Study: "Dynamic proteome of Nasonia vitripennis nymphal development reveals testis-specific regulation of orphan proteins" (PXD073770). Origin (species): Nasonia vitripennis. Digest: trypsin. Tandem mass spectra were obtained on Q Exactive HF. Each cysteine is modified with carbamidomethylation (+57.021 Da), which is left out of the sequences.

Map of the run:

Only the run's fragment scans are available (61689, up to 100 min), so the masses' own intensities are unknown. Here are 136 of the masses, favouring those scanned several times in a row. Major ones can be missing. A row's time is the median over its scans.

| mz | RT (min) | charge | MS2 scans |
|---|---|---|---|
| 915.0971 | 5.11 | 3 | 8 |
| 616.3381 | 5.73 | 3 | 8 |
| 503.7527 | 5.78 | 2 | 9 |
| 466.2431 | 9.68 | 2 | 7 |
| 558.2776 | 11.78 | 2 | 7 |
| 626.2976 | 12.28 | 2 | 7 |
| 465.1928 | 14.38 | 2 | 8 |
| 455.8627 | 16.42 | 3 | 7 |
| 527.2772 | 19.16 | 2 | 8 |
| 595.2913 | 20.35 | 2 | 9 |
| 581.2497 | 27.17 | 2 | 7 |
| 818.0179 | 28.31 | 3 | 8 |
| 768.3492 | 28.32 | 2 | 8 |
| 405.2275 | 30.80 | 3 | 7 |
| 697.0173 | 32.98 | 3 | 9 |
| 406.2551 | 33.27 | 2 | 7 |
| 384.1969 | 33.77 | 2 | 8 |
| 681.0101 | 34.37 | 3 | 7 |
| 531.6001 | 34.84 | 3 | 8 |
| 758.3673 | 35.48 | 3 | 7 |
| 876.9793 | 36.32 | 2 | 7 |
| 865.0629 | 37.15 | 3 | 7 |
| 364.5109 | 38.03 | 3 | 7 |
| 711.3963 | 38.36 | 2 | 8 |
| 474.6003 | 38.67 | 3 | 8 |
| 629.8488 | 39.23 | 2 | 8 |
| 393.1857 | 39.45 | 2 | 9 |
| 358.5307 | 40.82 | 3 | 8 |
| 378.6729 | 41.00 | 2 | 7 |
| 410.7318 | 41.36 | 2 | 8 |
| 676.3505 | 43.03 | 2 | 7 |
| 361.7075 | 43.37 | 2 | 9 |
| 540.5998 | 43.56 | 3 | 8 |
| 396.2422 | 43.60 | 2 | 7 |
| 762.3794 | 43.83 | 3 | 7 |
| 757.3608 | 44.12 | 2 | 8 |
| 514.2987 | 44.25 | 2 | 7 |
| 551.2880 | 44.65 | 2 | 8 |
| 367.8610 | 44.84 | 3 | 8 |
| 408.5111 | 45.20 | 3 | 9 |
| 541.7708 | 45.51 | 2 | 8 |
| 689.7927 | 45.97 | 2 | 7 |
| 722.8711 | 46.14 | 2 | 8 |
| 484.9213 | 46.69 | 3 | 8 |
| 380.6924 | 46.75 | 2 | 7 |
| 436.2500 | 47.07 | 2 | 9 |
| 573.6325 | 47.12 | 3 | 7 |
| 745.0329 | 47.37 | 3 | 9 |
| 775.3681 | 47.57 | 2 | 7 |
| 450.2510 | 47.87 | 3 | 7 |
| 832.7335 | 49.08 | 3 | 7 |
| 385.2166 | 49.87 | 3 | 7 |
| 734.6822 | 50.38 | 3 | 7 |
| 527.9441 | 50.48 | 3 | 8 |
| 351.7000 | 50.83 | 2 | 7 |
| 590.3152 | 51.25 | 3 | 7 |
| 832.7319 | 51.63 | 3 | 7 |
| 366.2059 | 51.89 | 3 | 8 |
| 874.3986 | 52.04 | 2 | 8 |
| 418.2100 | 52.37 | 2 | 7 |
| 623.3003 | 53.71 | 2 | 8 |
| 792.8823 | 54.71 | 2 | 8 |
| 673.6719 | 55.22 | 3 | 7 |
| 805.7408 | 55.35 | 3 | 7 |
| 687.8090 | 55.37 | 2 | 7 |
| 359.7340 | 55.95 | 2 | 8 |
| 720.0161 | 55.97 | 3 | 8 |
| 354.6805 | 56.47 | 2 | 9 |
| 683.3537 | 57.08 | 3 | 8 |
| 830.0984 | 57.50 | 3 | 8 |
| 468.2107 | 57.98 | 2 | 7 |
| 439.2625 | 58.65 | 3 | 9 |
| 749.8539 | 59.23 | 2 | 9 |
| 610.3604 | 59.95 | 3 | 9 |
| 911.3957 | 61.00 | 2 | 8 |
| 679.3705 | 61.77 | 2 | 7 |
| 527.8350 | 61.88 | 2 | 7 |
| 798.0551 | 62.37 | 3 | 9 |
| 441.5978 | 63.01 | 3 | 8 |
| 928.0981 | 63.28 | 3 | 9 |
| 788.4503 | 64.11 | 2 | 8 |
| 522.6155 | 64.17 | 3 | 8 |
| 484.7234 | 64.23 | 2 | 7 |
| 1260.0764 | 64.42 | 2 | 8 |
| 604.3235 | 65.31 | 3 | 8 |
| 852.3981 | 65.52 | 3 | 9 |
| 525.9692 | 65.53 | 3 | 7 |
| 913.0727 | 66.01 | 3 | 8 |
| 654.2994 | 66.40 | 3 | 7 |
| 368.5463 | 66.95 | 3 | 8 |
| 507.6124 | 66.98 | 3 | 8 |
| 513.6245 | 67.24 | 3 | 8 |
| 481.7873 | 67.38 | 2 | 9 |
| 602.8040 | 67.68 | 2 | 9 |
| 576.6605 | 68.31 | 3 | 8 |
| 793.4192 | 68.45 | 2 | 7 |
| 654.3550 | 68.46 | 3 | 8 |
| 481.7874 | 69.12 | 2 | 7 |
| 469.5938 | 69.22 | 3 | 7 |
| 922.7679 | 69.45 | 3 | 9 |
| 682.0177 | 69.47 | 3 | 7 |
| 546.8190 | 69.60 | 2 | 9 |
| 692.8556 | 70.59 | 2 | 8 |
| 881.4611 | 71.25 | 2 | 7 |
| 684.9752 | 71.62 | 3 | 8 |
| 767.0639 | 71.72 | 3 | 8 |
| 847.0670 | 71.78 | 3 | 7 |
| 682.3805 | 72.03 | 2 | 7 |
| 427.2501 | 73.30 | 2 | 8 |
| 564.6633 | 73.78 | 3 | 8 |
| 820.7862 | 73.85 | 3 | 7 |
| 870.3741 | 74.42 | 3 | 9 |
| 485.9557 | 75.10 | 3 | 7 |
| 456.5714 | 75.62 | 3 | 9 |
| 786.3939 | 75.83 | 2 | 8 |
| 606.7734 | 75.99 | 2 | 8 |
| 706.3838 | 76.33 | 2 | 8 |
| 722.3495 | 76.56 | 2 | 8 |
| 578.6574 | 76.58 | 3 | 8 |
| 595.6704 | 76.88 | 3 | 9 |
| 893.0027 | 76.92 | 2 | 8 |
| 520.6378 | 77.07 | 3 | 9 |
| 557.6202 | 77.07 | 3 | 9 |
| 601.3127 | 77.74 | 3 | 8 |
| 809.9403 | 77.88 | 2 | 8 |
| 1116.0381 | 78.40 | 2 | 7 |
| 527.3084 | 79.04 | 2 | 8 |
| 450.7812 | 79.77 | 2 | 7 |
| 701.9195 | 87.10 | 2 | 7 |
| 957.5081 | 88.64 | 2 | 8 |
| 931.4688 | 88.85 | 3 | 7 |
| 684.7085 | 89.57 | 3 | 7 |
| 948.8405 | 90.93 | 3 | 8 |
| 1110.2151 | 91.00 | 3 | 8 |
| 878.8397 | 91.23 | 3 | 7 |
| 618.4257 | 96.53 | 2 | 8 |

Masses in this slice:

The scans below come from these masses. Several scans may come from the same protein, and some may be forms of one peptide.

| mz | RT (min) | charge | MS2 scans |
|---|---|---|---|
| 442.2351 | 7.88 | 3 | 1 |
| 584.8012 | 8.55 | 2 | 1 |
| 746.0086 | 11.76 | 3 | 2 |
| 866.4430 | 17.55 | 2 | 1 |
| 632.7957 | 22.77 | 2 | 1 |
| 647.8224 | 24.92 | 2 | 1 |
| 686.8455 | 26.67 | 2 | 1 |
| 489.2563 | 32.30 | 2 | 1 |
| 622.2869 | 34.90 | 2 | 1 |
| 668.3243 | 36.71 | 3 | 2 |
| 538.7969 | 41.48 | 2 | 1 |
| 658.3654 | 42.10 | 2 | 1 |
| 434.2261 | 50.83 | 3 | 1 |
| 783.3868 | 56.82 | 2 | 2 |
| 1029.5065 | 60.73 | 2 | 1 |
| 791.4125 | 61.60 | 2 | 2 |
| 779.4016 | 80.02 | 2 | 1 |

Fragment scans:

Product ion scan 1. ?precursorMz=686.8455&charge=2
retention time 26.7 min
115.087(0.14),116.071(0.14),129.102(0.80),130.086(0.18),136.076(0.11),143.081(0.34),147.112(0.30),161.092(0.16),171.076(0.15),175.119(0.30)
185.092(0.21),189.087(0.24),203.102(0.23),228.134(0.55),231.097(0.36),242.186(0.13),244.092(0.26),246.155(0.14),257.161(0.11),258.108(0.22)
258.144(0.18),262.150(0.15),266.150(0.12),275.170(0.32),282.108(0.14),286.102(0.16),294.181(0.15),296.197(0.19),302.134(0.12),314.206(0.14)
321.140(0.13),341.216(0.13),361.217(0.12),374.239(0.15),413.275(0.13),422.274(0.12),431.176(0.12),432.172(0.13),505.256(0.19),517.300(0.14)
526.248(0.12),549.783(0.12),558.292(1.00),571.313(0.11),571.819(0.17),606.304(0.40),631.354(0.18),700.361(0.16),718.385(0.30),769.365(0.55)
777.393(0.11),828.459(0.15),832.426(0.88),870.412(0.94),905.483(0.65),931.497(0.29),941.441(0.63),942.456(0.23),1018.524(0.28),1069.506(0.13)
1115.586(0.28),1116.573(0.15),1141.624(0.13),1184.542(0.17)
Peptide: AADPSVNSNGVVSR
Confidence: 99%
Source protein: EndoU domain-containing protein (A0A7M7GC73)
Peak assignments: 175.119 y1; 262.150 y2; 361.217 y3; 517.300 y5; 631.354 y6; 718.385 y7; 832.426 y8; 931.497 y9; 1018.524 y10; 1115.586 y11; 558.292 y11 2+; 143.081 b2; 258.108 b3; 549.783 y11-NH3 2+; 115.087 a2
Likely interfering peptide: TEAELKYDKFK (2+, m/z 686.36): 147.112 y1; 231.097 b2; 294.181 y2; 302.134 b3; 422.274 y3; 431.176 b4; 700.361 y5; 828.459 y6; 1141.624 y9

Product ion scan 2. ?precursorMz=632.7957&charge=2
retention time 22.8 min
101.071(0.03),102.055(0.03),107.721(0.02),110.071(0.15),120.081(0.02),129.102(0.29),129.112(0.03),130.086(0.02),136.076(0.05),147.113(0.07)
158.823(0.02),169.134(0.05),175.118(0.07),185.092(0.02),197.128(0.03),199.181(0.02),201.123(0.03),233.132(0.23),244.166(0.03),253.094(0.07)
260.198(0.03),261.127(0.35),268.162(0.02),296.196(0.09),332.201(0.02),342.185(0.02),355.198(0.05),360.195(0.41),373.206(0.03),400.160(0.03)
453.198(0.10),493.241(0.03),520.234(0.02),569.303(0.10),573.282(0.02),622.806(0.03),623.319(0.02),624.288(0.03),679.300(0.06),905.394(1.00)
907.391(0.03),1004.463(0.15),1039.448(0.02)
Peptide: M(+15.99)IVPEGESSGSR
Confidence: 90%
Source protein: 5'-3' exoribonuclease (A0A7M7QJ59)
Peak assignments: 175.118 y1; 493.241 y5; 679.300 y7; 905.394 y9; 453.198 y9 2+; 1004.463 y10; 261.127 b2; 360.195 b3; 197.128 b2-CH4SO; 296.196 b3-CH4SO; 342.185 b3-H2O; 233.132 a2; 332.201 a3; 102.055 imm(E); 129.112 imm(R)

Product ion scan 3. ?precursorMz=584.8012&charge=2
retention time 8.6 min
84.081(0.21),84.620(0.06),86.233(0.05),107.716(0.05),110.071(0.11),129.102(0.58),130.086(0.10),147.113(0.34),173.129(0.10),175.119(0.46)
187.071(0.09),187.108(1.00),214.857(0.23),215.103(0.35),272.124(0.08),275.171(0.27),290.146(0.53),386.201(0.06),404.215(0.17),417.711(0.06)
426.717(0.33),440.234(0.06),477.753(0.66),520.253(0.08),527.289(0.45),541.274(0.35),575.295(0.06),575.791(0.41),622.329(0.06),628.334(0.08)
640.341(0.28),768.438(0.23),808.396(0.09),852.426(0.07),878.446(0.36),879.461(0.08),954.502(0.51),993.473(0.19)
Peptide: DVGEKVHEGAK
Confidence: 99%
Source protein: Uncharacterized protein (100122681, A0A7M7G8M4)
Peak assignments: 147.113 y1; 275.171 y3; 404.215 y4; 541.274 y5; 640.341 y6; 768.438 y7; 954.502 y9; 477.753 y9 2+; 527.289 y10 2+; 215.103 b2; 272.124 b3; 628.334 b6; 129.102 y1-H2O; 130.086 y1-NH3; 386.201 y4-H2O; 622.329 y6-H2O; 879.461 y8-H2O; 440.234 y8-H2O 2+; 187.108 a2; 575.791 precursor-H2O 2+; 187.071 int GE; 84.081 imm(K-NH3); 110.071 imm(H)

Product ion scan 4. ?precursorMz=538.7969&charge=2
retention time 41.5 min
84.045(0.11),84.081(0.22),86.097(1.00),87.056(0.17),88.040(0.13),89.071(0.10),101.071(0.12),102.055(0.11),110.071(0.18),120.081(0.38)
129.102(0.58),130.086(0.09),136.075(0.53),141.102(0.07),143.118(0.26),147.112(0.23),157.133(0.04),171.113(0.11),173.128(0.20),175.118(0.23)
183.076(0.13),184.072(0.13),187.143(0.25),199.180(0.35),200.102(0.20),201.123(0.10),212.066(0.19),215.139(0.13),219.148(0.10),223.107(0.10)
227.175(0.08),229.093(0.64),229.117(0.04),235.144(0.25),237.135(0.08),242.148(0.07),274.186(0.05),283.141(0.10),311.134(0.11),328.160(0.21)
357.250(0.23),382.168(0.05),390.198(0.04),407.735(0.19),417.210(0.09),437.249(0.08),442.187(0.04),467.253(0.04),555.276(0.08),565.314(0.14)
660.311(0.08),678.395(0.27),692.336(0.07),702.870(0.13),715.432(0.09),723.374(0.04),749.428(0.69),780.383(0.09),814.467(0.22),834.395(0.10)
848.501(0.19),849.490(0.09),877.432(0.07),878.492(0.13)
Peptide: NNVALQYVR
Confidence: 99%
Source protein: 5'-3' exoribonuclease (A0A7M7QJ59)
Peak assignments: 175.118 y1; 274.186 y2; 437.249 y3; 565.314 y4; 678.395 y5; 749.428 y6; 848.501 y7; 229.093 b2; 328.160 b3; 212.066 b2-NH3; 311.134 b3-NH3; 382.168 b4-NH3; 87.056 a1; 84.045 imm(Q-NH3); 86.097 imm(L/I); 101.071 imm(Q); 136.075 imm(Y)

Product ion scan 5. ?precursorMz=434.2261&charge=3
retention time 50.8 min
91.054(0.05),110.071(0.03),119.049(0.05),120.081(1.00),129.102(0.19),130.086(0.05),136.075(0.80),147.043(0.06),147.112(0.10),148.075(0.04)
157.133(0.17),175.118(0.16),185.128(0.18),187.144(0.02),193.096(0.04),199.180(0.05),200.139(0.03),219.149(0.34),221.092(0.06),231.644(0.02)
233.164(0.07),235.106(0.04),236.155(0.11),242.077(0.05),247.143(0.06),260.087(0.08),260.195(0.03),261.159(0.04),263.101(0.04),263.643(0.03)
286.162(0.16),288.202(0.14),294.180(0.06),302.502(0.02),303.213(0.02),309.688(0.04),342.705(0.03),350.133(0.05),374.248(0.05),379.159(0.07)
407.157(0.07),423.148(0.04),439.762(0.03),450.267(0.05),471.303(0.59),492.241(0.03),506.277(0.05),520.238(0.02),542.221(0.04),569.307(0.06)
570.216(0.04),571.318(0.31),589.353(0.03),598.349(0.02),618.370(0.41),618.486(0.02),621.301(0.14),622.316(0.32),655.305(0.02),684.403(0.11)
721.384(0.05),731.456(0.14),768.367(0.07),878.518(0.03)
Peptide: YGSDFIFPAKR
Confidence: 99%
Source protein: 5'-3' exoribonuclease (A0A7M7QJ59)
Peak assignments: 175.118 y1; 303.213 y2; 374.248 y3; 471.303 y4; 236.155 y4 2+; 618.370 y5; 309.688 y5 2+; 731.456 y6; 878.518 y7; 439.762 y7 2+; 569.307 y10 2+; 221.092 b2; 423.148 b4; 570.216 b5; 193.096 a2; 542.221 a5; 200.139 int AK; 233.164 int FI-CO; 235.106 int DF-CO; 242.077 int GSD-H2O; 260.087 int GSD; 261.159 int FI; 263.101 int DF; 350.133 int SDF; 407.157 int GSDF; 120.081 imm(F); 136.075 imm(Y)

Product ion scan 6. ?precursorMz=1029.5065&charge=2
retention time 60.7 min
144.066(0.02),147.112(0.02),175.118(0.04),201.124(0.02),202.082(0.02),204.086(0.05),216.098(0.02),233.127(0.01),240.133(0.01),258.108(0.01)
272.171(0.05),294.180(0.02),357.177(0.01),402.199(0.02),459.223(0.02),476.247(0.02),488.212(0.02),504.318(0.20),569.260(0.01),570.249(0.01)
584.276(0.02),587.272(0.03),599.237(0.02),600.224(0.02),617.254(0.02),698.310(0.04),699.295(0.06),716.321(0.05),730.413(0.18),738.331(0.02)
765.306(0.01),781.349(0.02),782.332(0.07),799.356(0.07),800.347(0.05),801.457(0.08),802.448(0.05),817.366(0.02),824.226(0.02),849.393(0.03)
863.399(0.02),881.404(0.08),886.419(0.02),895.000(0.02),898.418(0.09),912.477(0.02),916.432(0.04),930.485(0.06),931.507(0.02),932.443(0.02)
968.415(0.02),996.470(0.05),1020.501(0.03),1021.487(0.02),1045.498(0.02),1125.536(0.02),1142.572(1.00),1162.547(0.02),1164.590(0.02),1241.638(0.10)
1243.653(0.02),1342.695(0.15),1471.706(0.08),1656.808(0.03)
Peptide: VTNSGQETVPDEAPEPLFK
Confidence: 99%
Source protein: EndoU domain-containing protein (A0A7M7GC73)
Peak assignments: 147.112 y1; 294.180 y2; 504.318 y4; 730.413 y6; 801.457 y7; 930.485 y8; 1142.572 y10; 1241.638 y11; 1342.695 y12; 1471.706 y13; 1656.808 y15; 201.124 b2; 402.199 b4; 459.223 b5; 587.272 b6; 716.321 b7; 817.366 b8; 916.432 b9; 912.477 y8-H2O; 1125.536 y10-NH3; 569.260 b6-H2O; 570.249 b6-NH3; 698.310 b7-H2O; 699.295 b7-NH3; 799.356 b8-H2O; 800.347 b8-NH3; 898.418 b9-H2O; 996.470 b10-NH3; 1020.501 precursor-H2O 2+; 202.082 int NS; 216.098 int TN; 258.108 int QE

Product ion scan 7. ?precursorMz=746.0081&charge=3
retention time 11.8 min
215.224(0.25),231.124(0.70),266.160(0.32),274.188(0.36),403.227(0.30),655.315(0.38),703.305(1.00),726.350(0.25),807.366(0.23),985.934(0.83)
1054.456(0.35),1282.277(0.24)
Peptide: KHEEVEKEEDEQAHDEVR
Confidence: 90%
Source protein: 5'-3' exoribonuclease (A0A7M7QJ59)
Peak assignments: 274.188 y2; 403.227 y3; 655.315 y5; 726.350 y6; 807.366 y13 2+; 985.934 y16 2+; 1054.456 y17 2+; 703.305 y17 3+; 266.160 b2

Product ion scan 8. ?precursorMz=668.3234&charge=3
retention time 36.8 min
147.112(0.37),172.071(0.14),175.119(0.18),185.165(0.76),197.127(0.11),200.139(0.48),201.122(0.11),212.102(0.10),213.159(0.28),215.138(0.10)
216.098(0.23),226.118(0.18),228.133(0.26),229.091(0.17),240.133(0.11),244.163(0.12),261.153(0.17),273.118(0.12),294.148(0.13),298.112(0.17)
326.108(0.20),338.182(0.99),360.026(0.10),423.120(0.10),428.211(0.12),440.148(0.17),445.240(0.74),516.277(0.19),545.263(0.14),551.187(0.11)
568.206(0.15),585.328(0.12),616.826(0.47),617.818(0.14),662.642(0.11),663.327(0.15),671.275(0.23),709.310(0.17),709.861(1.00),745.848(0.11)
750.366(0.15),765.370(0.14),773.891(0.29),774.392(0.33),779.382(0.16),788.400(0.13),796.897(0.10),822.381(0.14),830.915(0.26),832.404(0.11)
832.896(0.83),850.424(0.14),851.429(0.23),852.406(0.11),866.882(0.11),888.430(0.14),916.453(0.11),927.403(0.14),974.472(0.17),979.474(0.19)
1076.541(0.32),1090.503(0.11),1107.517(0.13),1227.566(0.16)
Peptide: GGGGNNQWRPQTSFAPSNK
Confidence: 99%
Source protein: 5'-3' exoribonuclease (A0A7M7QJ59)
Peak assignments: 147.112 y1; 261.153 y2; 445.240 y4; 516.277 y5; 750.366 y7; 851.429 y8; 979.474 y9; 1076.541 y10; 616.826 y11 2+; 709.861 y12 2+; 773.891 y13 2+; 830.915 y14 2+; 916.453 y16 2+; 172.071 b3; 229.091 b4; 927.403 b9; 428.211 y4-NH3; 765.370 y13-NH3 2+; 326.108 b5-NH3; 440.148 b6-NH3; 568.206 b7-NH3; 662.642 precursor-NH3 3+; 226.118 int PQ; 774.392 y13 2+ iso1

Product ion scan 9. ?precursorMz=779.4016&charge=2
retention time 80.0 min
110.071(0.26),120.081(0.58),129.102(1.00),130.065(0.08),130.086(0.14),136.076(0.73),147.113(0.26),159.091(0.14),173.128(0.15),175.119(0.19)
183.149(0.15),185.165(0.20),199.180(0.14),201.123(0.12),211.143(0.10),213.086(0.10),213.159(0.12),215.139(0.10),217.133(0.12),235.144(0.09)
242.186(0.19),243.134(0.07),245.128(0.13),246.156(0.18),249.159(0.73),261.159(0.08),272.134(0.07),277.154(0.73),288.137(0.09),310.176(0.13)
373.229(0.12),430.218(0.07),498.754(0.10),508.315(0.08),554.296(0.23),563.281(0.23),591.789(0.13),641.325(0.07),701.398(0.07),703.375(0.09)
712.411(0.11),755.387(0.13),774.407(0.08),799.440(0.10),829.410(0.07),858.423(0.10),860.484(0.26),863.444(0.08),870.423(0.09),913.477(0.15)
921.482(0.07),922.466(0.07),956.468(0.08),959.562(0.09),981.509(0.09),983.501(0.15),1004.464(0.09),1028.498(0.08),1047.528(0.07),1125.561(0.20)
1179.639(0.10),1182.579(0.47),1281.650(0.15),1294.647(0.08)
Peptide: LYVGPDNSGFTFLK
Confidence: 99%
Source protein: 5'-3' exoribonuclease (A0A7M7QJ59)
Peak assignments: 147.113 y1; 508.315 y4; 712.411 y6; 799.440 y7; 913.477 y8; 1028.498 y9; 1125.561 y10; 563.281 y10 2+; 1182.579 y11; 591.789 y11 2+; 1281.650 y12; 641.325 y12 2+; 277.154 b2; 129.102 y1-H2O; 130.086 y1-NH3; 242.186 y2-H2O; 249.159 a2; 213.086 int PD; 261.159 int FL; 120.081 imm(F); 136.076 imm(Y)

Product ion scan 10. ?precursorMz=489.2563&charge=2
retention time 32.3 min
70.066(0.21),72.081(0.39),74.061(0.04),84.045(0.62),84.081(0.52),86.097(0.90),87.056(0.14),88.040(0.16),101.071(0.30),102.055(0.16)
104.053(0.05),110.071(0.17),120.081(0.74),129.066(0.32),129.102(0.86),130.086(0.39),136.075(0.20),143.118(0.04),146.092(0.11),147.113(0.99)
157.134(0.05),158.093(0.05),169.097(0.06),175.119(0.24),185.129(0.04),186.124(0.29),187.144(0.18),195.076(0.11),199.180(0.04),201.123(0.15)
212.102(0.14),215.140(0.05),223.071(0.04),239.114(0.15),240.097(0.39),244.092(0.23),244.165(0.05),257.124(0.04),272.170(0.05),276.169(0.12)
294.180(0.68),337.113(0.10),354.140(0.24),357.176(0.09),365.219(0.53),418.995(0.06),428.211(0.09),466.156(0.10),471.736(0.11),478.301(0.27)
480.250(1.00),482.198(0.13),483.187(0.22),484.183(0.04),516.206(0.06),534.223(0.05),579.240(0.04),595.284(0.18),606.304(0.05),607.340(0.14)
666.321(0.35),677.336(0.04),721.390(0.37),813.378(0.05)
Peptide: QQNELAFK
Confidence: 99%
Source protein: 5'-3' exoribonuclease (A0A7M7QJ59)
Peak assignments: 147.113 y1; 294.180 y2; 365.219 y3; 478.301 y4; 607.340 y5; 721.390 y6; 257.124 b2; 129.102 y1-H2O; 130.086 y1-NH3; 276.169 y2-H2O; 239.114 b2-H2O; 240.097 b2-NH3; 354.140 b3-NH3; 482.198 b4-H2O; 483.187 b4-NH3; 595.284 b5-H2O; 666.321 b6-H2O; 813.378 b7-H2O; 101.071 a1; 480.250 precursor-H2O 2+; 157.134 int LA-CO; 185.129 int LA; 244.092 int NE; 357.176 int NEL; 428.211 int NELA; 84.045 imm(E-H2O); 84.081 imm(K-NH3); 86.097 imm(L/I); 87.056 imm(N); 102.055 imm(E); 120.081 imm(F)

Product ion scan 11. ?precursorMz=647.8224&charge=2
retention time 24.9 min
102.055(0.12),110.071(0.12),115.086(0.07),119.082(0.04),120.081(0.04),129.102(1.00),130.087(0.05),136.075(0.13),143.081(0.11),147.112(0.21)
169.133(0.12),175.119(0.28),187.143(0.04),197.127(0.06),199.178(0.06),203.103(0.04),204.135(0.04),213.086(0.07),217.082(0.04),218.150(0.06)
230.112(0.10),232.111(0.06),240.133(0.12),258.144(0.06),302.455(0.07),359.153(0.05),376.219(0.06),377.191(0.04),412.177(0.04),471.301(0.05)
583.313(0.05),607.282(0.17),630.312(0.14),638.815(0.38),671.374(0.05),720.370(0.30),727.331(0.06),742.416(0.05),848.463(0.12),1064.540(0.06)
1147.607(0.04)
Peptide: ETSEKLTEMAR
Confidence: 99%
Source protein: 5'-3' exoribonuclease (A0A7M7QJ59)
Peak assignments: 175.119 y1; 377.191 y3; 607.282 y5; 720.370 y6; 848.463 y7; 1064.540 y9; 213.086 b2-H2O; 102.055 a1; 203.103 a2; 638.815 precursor-H2O 2+

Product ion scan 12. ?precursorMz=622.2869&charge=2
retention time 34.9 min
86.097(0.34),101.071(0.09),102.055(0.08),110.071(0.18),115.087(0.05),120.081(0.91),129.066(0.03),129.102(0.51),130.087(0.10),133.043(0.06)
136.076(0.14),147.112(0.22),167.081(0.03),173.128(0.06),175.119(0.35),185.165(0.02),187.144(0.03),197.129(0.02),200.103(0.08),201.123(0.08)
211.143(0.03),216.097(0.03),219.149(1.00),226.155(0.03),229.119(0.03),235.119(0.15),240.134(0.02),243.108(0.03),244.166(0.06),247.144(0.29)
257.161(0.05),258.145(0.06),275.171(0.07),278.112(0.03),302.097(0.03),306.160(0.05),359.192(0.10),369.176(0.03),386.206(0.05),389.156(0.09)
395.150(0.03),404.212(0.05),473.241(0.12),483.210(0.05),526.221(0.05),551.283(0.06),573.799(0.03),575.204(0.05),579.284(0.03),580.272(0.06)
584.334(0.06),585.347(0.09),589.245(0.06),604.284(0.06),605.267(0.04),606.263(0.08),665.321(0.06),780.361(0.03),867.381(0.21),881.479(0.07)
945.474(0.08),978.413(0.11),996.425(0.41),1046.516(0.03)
Peptide: FVESDNFEQK picked at isotope +1
Confidence: 99%
Source protein: EndoU domain-containing protein (A0A7M7GC73)
Peak assignments: 147.112 y1; 275.171 y2; 404.212 y3; 551.283 y4; 665.321 y5; 867.381 y7; 996.425 y8; 247.144 b2; 129.102 y1-H2O; 130.087 y1-NH3; 257.161 y2-H2O; 258.145 y2-NH3; 386.206 y3-H2O; 978.413 y8-H2O; 219.149 a2; 201.123 int VE-CO; 229.119 int VE; 101.071 imm(Q); 102.055 imm(E); 120.081 imm(F)

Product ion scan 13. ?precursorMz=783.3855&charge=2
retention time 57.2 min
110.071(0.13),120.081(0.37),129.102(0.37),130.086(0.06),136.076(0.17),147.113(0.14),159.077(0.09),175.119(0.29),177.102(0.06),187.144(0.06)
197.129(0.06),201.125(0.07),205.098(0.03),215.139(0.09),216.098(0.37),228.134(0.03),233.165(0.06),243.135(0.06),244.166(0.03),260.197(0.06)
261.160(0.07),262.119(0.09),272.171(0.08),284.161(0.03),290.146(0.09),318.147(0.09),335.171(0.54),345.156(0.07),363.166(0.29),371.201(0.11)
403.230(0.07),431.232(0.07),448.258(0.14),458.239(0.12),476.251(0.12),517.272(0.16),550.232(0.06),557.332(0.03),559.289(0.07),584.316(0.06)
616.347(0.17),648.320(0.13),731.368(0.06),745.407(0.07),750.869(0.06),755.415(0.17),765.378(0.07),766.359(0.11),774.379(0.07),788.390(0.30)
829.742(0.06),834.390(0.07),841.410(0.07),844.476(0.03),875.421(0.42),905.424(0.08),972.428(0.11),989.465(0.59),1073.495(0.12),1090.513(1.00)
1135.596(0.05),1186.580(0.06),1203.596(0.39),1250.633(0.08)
Peptide: TGGFLTNSGDVNLDR
Confidence: 99%
Source protein: 5'-3' exoribonuclease (A0A7M7QJ59)
Peak assignments: 175.119 y1; 290.146 y2; 403.230 y3; 517.272 y4; 616.347 y5; 731.368 y6; 788.390 y7; 875.421 y8; 989.465 y9; 1090.513 y10; 1203.596 y11; 159.077 b2; 216.098 b3; 363.166 b4; 476.251 b5; 1073.495 y10-NH3; 1186.580 y11-NH3; 345.156 b4-H2O; 458.239 b5-H2O; 559.289 b6-H2O; 335.171 a4; 448.258 a5; 774.379 precursor-H2O 2+; 177.102 int GF-CO; 187.144 int LT-CO; 197.129 int LT-H2O; 205.098 int GF; 215.139 int LT; 228.134 int NL; 233.165 int FL-CO; 261.160 int FL; 262.119 int GGF; 120.081 imm(F)

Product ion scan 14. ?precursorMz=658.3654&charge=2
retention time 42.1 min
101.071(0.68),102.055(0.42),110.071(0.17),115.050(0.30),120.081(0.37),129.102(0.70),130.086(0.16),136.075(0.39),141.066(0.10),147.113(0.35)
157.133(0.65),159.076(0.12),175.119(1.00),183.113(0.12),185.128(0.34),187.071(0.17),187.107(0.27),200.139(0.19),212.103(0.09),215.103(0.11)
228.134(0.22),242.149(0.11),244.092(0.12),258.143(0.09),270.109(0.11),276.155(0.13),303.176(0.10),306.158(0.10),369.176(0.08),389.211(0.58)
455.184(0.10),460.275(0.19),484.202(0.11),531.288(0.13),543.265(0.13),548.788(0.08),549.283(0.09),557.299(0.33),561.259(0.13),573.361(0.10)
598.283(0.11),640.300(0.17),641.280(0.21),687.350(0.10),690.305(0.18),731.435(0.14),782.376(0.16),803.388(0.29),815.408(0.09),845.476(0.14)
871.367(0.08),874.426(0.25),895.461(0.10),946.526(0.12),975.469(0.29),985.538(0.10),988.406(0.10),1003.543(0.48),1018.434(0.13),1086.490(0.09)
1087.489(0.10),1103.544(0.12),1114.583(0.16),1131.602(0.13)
Peptide: ALQGTNASLALEK
Confidence: 99%
Source protein: 5'-3' exoribonuclease (A0A7M7QJ59)
Peak assignments: 147.113 y1; 276.155 y2; 460.275 y4; 573.361 y5; 731.435 y7; 845.476 y8; 946.526 y9; 1003.543 y10; 1131.602 y11; 185.128 b2; 129.102 y1-H2O; 130.086 y1-NH3; 258.143 y2-H2O; 985.538 y10-H2O; 1114.583 y11-NH3; 557.299 y11-H2O 2+; 157.133 a2; 101.071 imm(Q); 102.055 imm(E)
Likely interfering peptide: DVQTALEEEQR (2+, m/z 659.32): 175.119 y1; 215.103 b2; 303.176 y2; 690.305 y5; 803.388 y6; 874.426 y7; 975.469 y8

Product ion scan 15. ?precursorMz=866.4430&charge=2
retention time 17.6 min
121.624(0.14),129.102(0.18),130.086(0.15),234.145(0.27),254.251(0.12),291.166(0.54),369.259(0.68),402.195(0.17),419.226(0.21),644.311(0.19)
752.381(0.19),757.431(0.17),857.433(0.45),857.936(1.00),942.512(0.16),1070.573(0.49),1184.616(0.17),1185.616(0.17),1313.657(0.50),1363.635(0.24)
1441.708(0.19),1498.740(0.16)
Peptide: VIRPYQNAQNEQGSK
Confidence: 99%
Source protein: 5'-3' exoribonuclease (A0A7M7QJ59)
Peak assignments: 234.145 y2; 291.166 y3; 419.226 y4; 1363.635 y12; 369.259 b3; 757.431 b6; 942.512 b8; 1070.573 b9; 1184.616 b10; 1313.657 b11; 1441.708 b12; 1498.740 b13; 129.102 y1-H2O; 130.086 y1-NH3; 402.195 y4-NH3; 857.433 precursor-H2O 2+; 857.936 precursor-NH3 2+; 1185.616 b10 iso1

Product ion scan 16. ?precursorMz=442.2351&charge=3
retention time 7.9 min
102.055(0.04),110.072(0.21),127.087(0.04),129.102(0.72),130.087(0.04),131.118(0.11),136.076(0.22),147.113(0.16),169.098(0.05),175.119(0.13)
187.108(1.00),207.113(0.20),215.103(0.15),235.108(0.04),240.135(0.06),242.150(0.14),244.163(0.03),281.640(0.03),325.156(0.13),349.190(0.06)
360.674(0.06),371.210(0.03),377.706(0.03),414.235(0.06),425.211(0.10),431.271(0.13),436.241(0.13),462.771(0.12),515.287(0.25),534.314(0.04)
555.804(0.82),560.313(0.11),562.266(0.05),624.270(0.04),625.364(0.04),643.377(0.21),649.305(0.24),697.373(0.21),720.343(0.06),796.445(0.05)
Relative to scan 3, this peptide measures about 156.10 Da heavier. Recurring here: that scan's b2. Shifted by that mass, divided by the ion's charge: that scan's y3 to 431.271 (y4 here), y4 to 560.313 (y5 here), y5 to 697.373 (y6 here), y6 to 796.445 (y7 here), y9 2+ to 555.804 (y10 2+ here).
Peptide: DVGEKVHEGAKR
Confidence: 99%
Source protein: Uncharacterized protein (100122681, A0A7M7G8M4)
Peak assignments: 175.119 y1; 431.271 y4; 560.313 y5; 697.373 y6; 349.190 y6 2+; 796.445 y7; 462.771 y8 2+; 555.804 y10 2+; 215.103 b2; 187.108 a2; 414.235 int VGEK; 102.055 imm(E); 110.072 imm(H)

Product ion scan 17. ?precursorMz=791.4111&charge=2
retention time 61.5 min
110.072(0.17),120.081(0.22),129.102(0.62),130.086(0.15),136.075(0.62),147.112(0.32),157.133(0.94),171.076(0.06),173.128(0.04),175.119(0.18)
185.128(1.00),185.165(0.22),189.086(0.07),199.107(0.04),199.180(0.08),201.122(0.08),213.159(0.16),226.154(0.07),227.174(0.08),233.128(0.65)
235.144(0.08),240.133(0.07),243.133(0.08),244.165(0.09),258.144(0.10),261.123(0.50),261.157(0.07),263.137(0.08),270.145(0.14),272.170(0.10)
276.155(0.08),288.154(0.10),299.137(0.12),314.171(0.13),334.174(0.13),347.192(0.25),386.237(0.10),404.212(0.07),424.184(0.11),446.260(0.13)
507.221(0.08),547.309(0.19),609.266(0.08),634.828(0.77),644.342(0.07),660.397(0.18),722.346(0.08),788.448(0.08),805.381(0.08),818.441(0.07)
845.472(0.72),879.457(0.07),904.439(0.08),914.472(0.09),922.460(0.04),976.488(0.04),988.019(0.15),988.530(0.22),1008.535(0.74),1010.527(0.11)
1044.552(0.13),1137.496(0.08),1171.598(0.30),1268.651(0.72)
Peptide: ALEPYYGQLTVAEK
Confidence: 99%
Source protein: 5'-3' exoribonuclease (A0A7M7QJ59)
Peak assignments: 147.112 y1; 276.155 y2; 347.192 y3; 446.260 y4; 547.309 y5; 660.397 y6; 788.448 y7; 845.472 y8; 1008.535 y9; 1171.598 y10; 1268.651 y11; 634.828 y11 2+; 185.128 b2; 314.171 b3; 129.102 y1-H2O; 130.086 y1-NH3; 258.144 y2-H2O; 157.133 a2; 173.128 int TV-CO; 201.122 int TV; 233.128 int PY-CO; 243.133 int LE; 261.123 int PY; 424.184 int PYY; 609.266 int PYYGQ; 722.346 int PYYGQL; 136.075 imm(Y)

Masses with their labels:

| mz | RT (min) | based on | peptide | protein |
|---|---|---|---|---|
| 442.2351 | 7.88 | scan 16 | DVGEKVHEGAKR | Uncharacterized protein (A0A7M7G8M4) |
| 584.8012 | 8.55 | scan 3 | DVGEKVHEGAK | Uncharacterized protein (A0A7M7G8M4) |
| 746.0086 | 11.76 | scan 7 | KHEEVEKEEDEQAHDEVR | 5'-3' exoribonuclease (A0A7M7QJ59) |
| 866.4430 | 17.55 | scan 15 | VIRPYQNAQNEQGSK | 5'-3' exoribonuclease (A0A7M7QJ59) |
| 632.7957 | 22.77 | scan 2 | M(+15.99)IVPEGESSGSR | 5'-3' exoribonuclease (A0A7M7QJ59) |
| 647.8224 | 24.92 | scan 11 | ETSEKLTEMAR | 5'-3' exoribonuclease (A0A7M7QJ59) |
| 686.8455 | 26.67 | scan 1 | AADPSVNSNGVVSR | EndoU domain-containing protein (A0A7M7GC73) |
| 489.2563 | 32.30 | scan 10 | QQNELAFK | 5'-3' exoribonuclease (A0A7M7QJ59) |
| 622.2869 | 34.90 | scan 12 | FVESDNFEQK picked at isotope +1 | EndoU domain-containing protein (A0A7M7GC73) |
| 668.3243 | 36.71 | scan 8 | GGGGNNQWRPQTSFAPSNK | 5'-3' exoribonuclease (A0A7M7QJ59) |
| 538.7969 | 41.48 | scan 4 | NNVALQYVR | 5'-3' exoribonuclease (A0A7M7QJ59) |
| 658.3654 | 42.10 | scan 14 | ALQGTNASLALEK | 5'-3' exoribonuclease (A0A7M7QJ59) |
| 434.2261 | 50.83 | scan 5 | YGSDFIFPAKR | 5'-3' exoribonuclease (A0A7M7QJ59) |
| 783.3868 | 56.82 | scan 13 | TGGFLTNSGDVNLDR | 5'-3' exoribonuclease (A0A7M7QJ59) |
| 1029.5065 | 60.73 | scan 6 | VTNSGQETVPDEAPEPLFK | EndoU domain-containing protein (A0A7M7GC73) |
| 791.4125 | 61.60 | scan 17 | ALEPYYGQLTVAEK | 5'-3' exoribonuclease (A0A7M7QJ59) |
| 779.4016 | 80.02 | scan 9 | LYVGPDNSGFTFLK | 5'-3' exoribonuclease (A0A7M7QJ59) |

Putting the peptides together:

- Scans 1, 6 and 12: 3 peptides of EndoU domain-containing protein (A0A7M7GC73). These scans cover residues 435-448, 497-515 and 579-588 of its 728 residues.
- Scans 2, 4, 5, 7, 8, 9, 10, 11, 13, 14, 15 and 17: 12 peptides of 5'-3' exoribonuclease (A0A7M7QJ59). These scans cover residues 124-134, 370-384, 404-411, 474-498, 503-520, 546-554, 671-684, 694-707, 768-778, 800-818 and 920-934 of its 959 residues.
- Scans 3 and 16: 2 peptides of Uncharacterized protein (100122681, A0A7M7G8M4). These scans cover residues 36-47 of its 118 residues.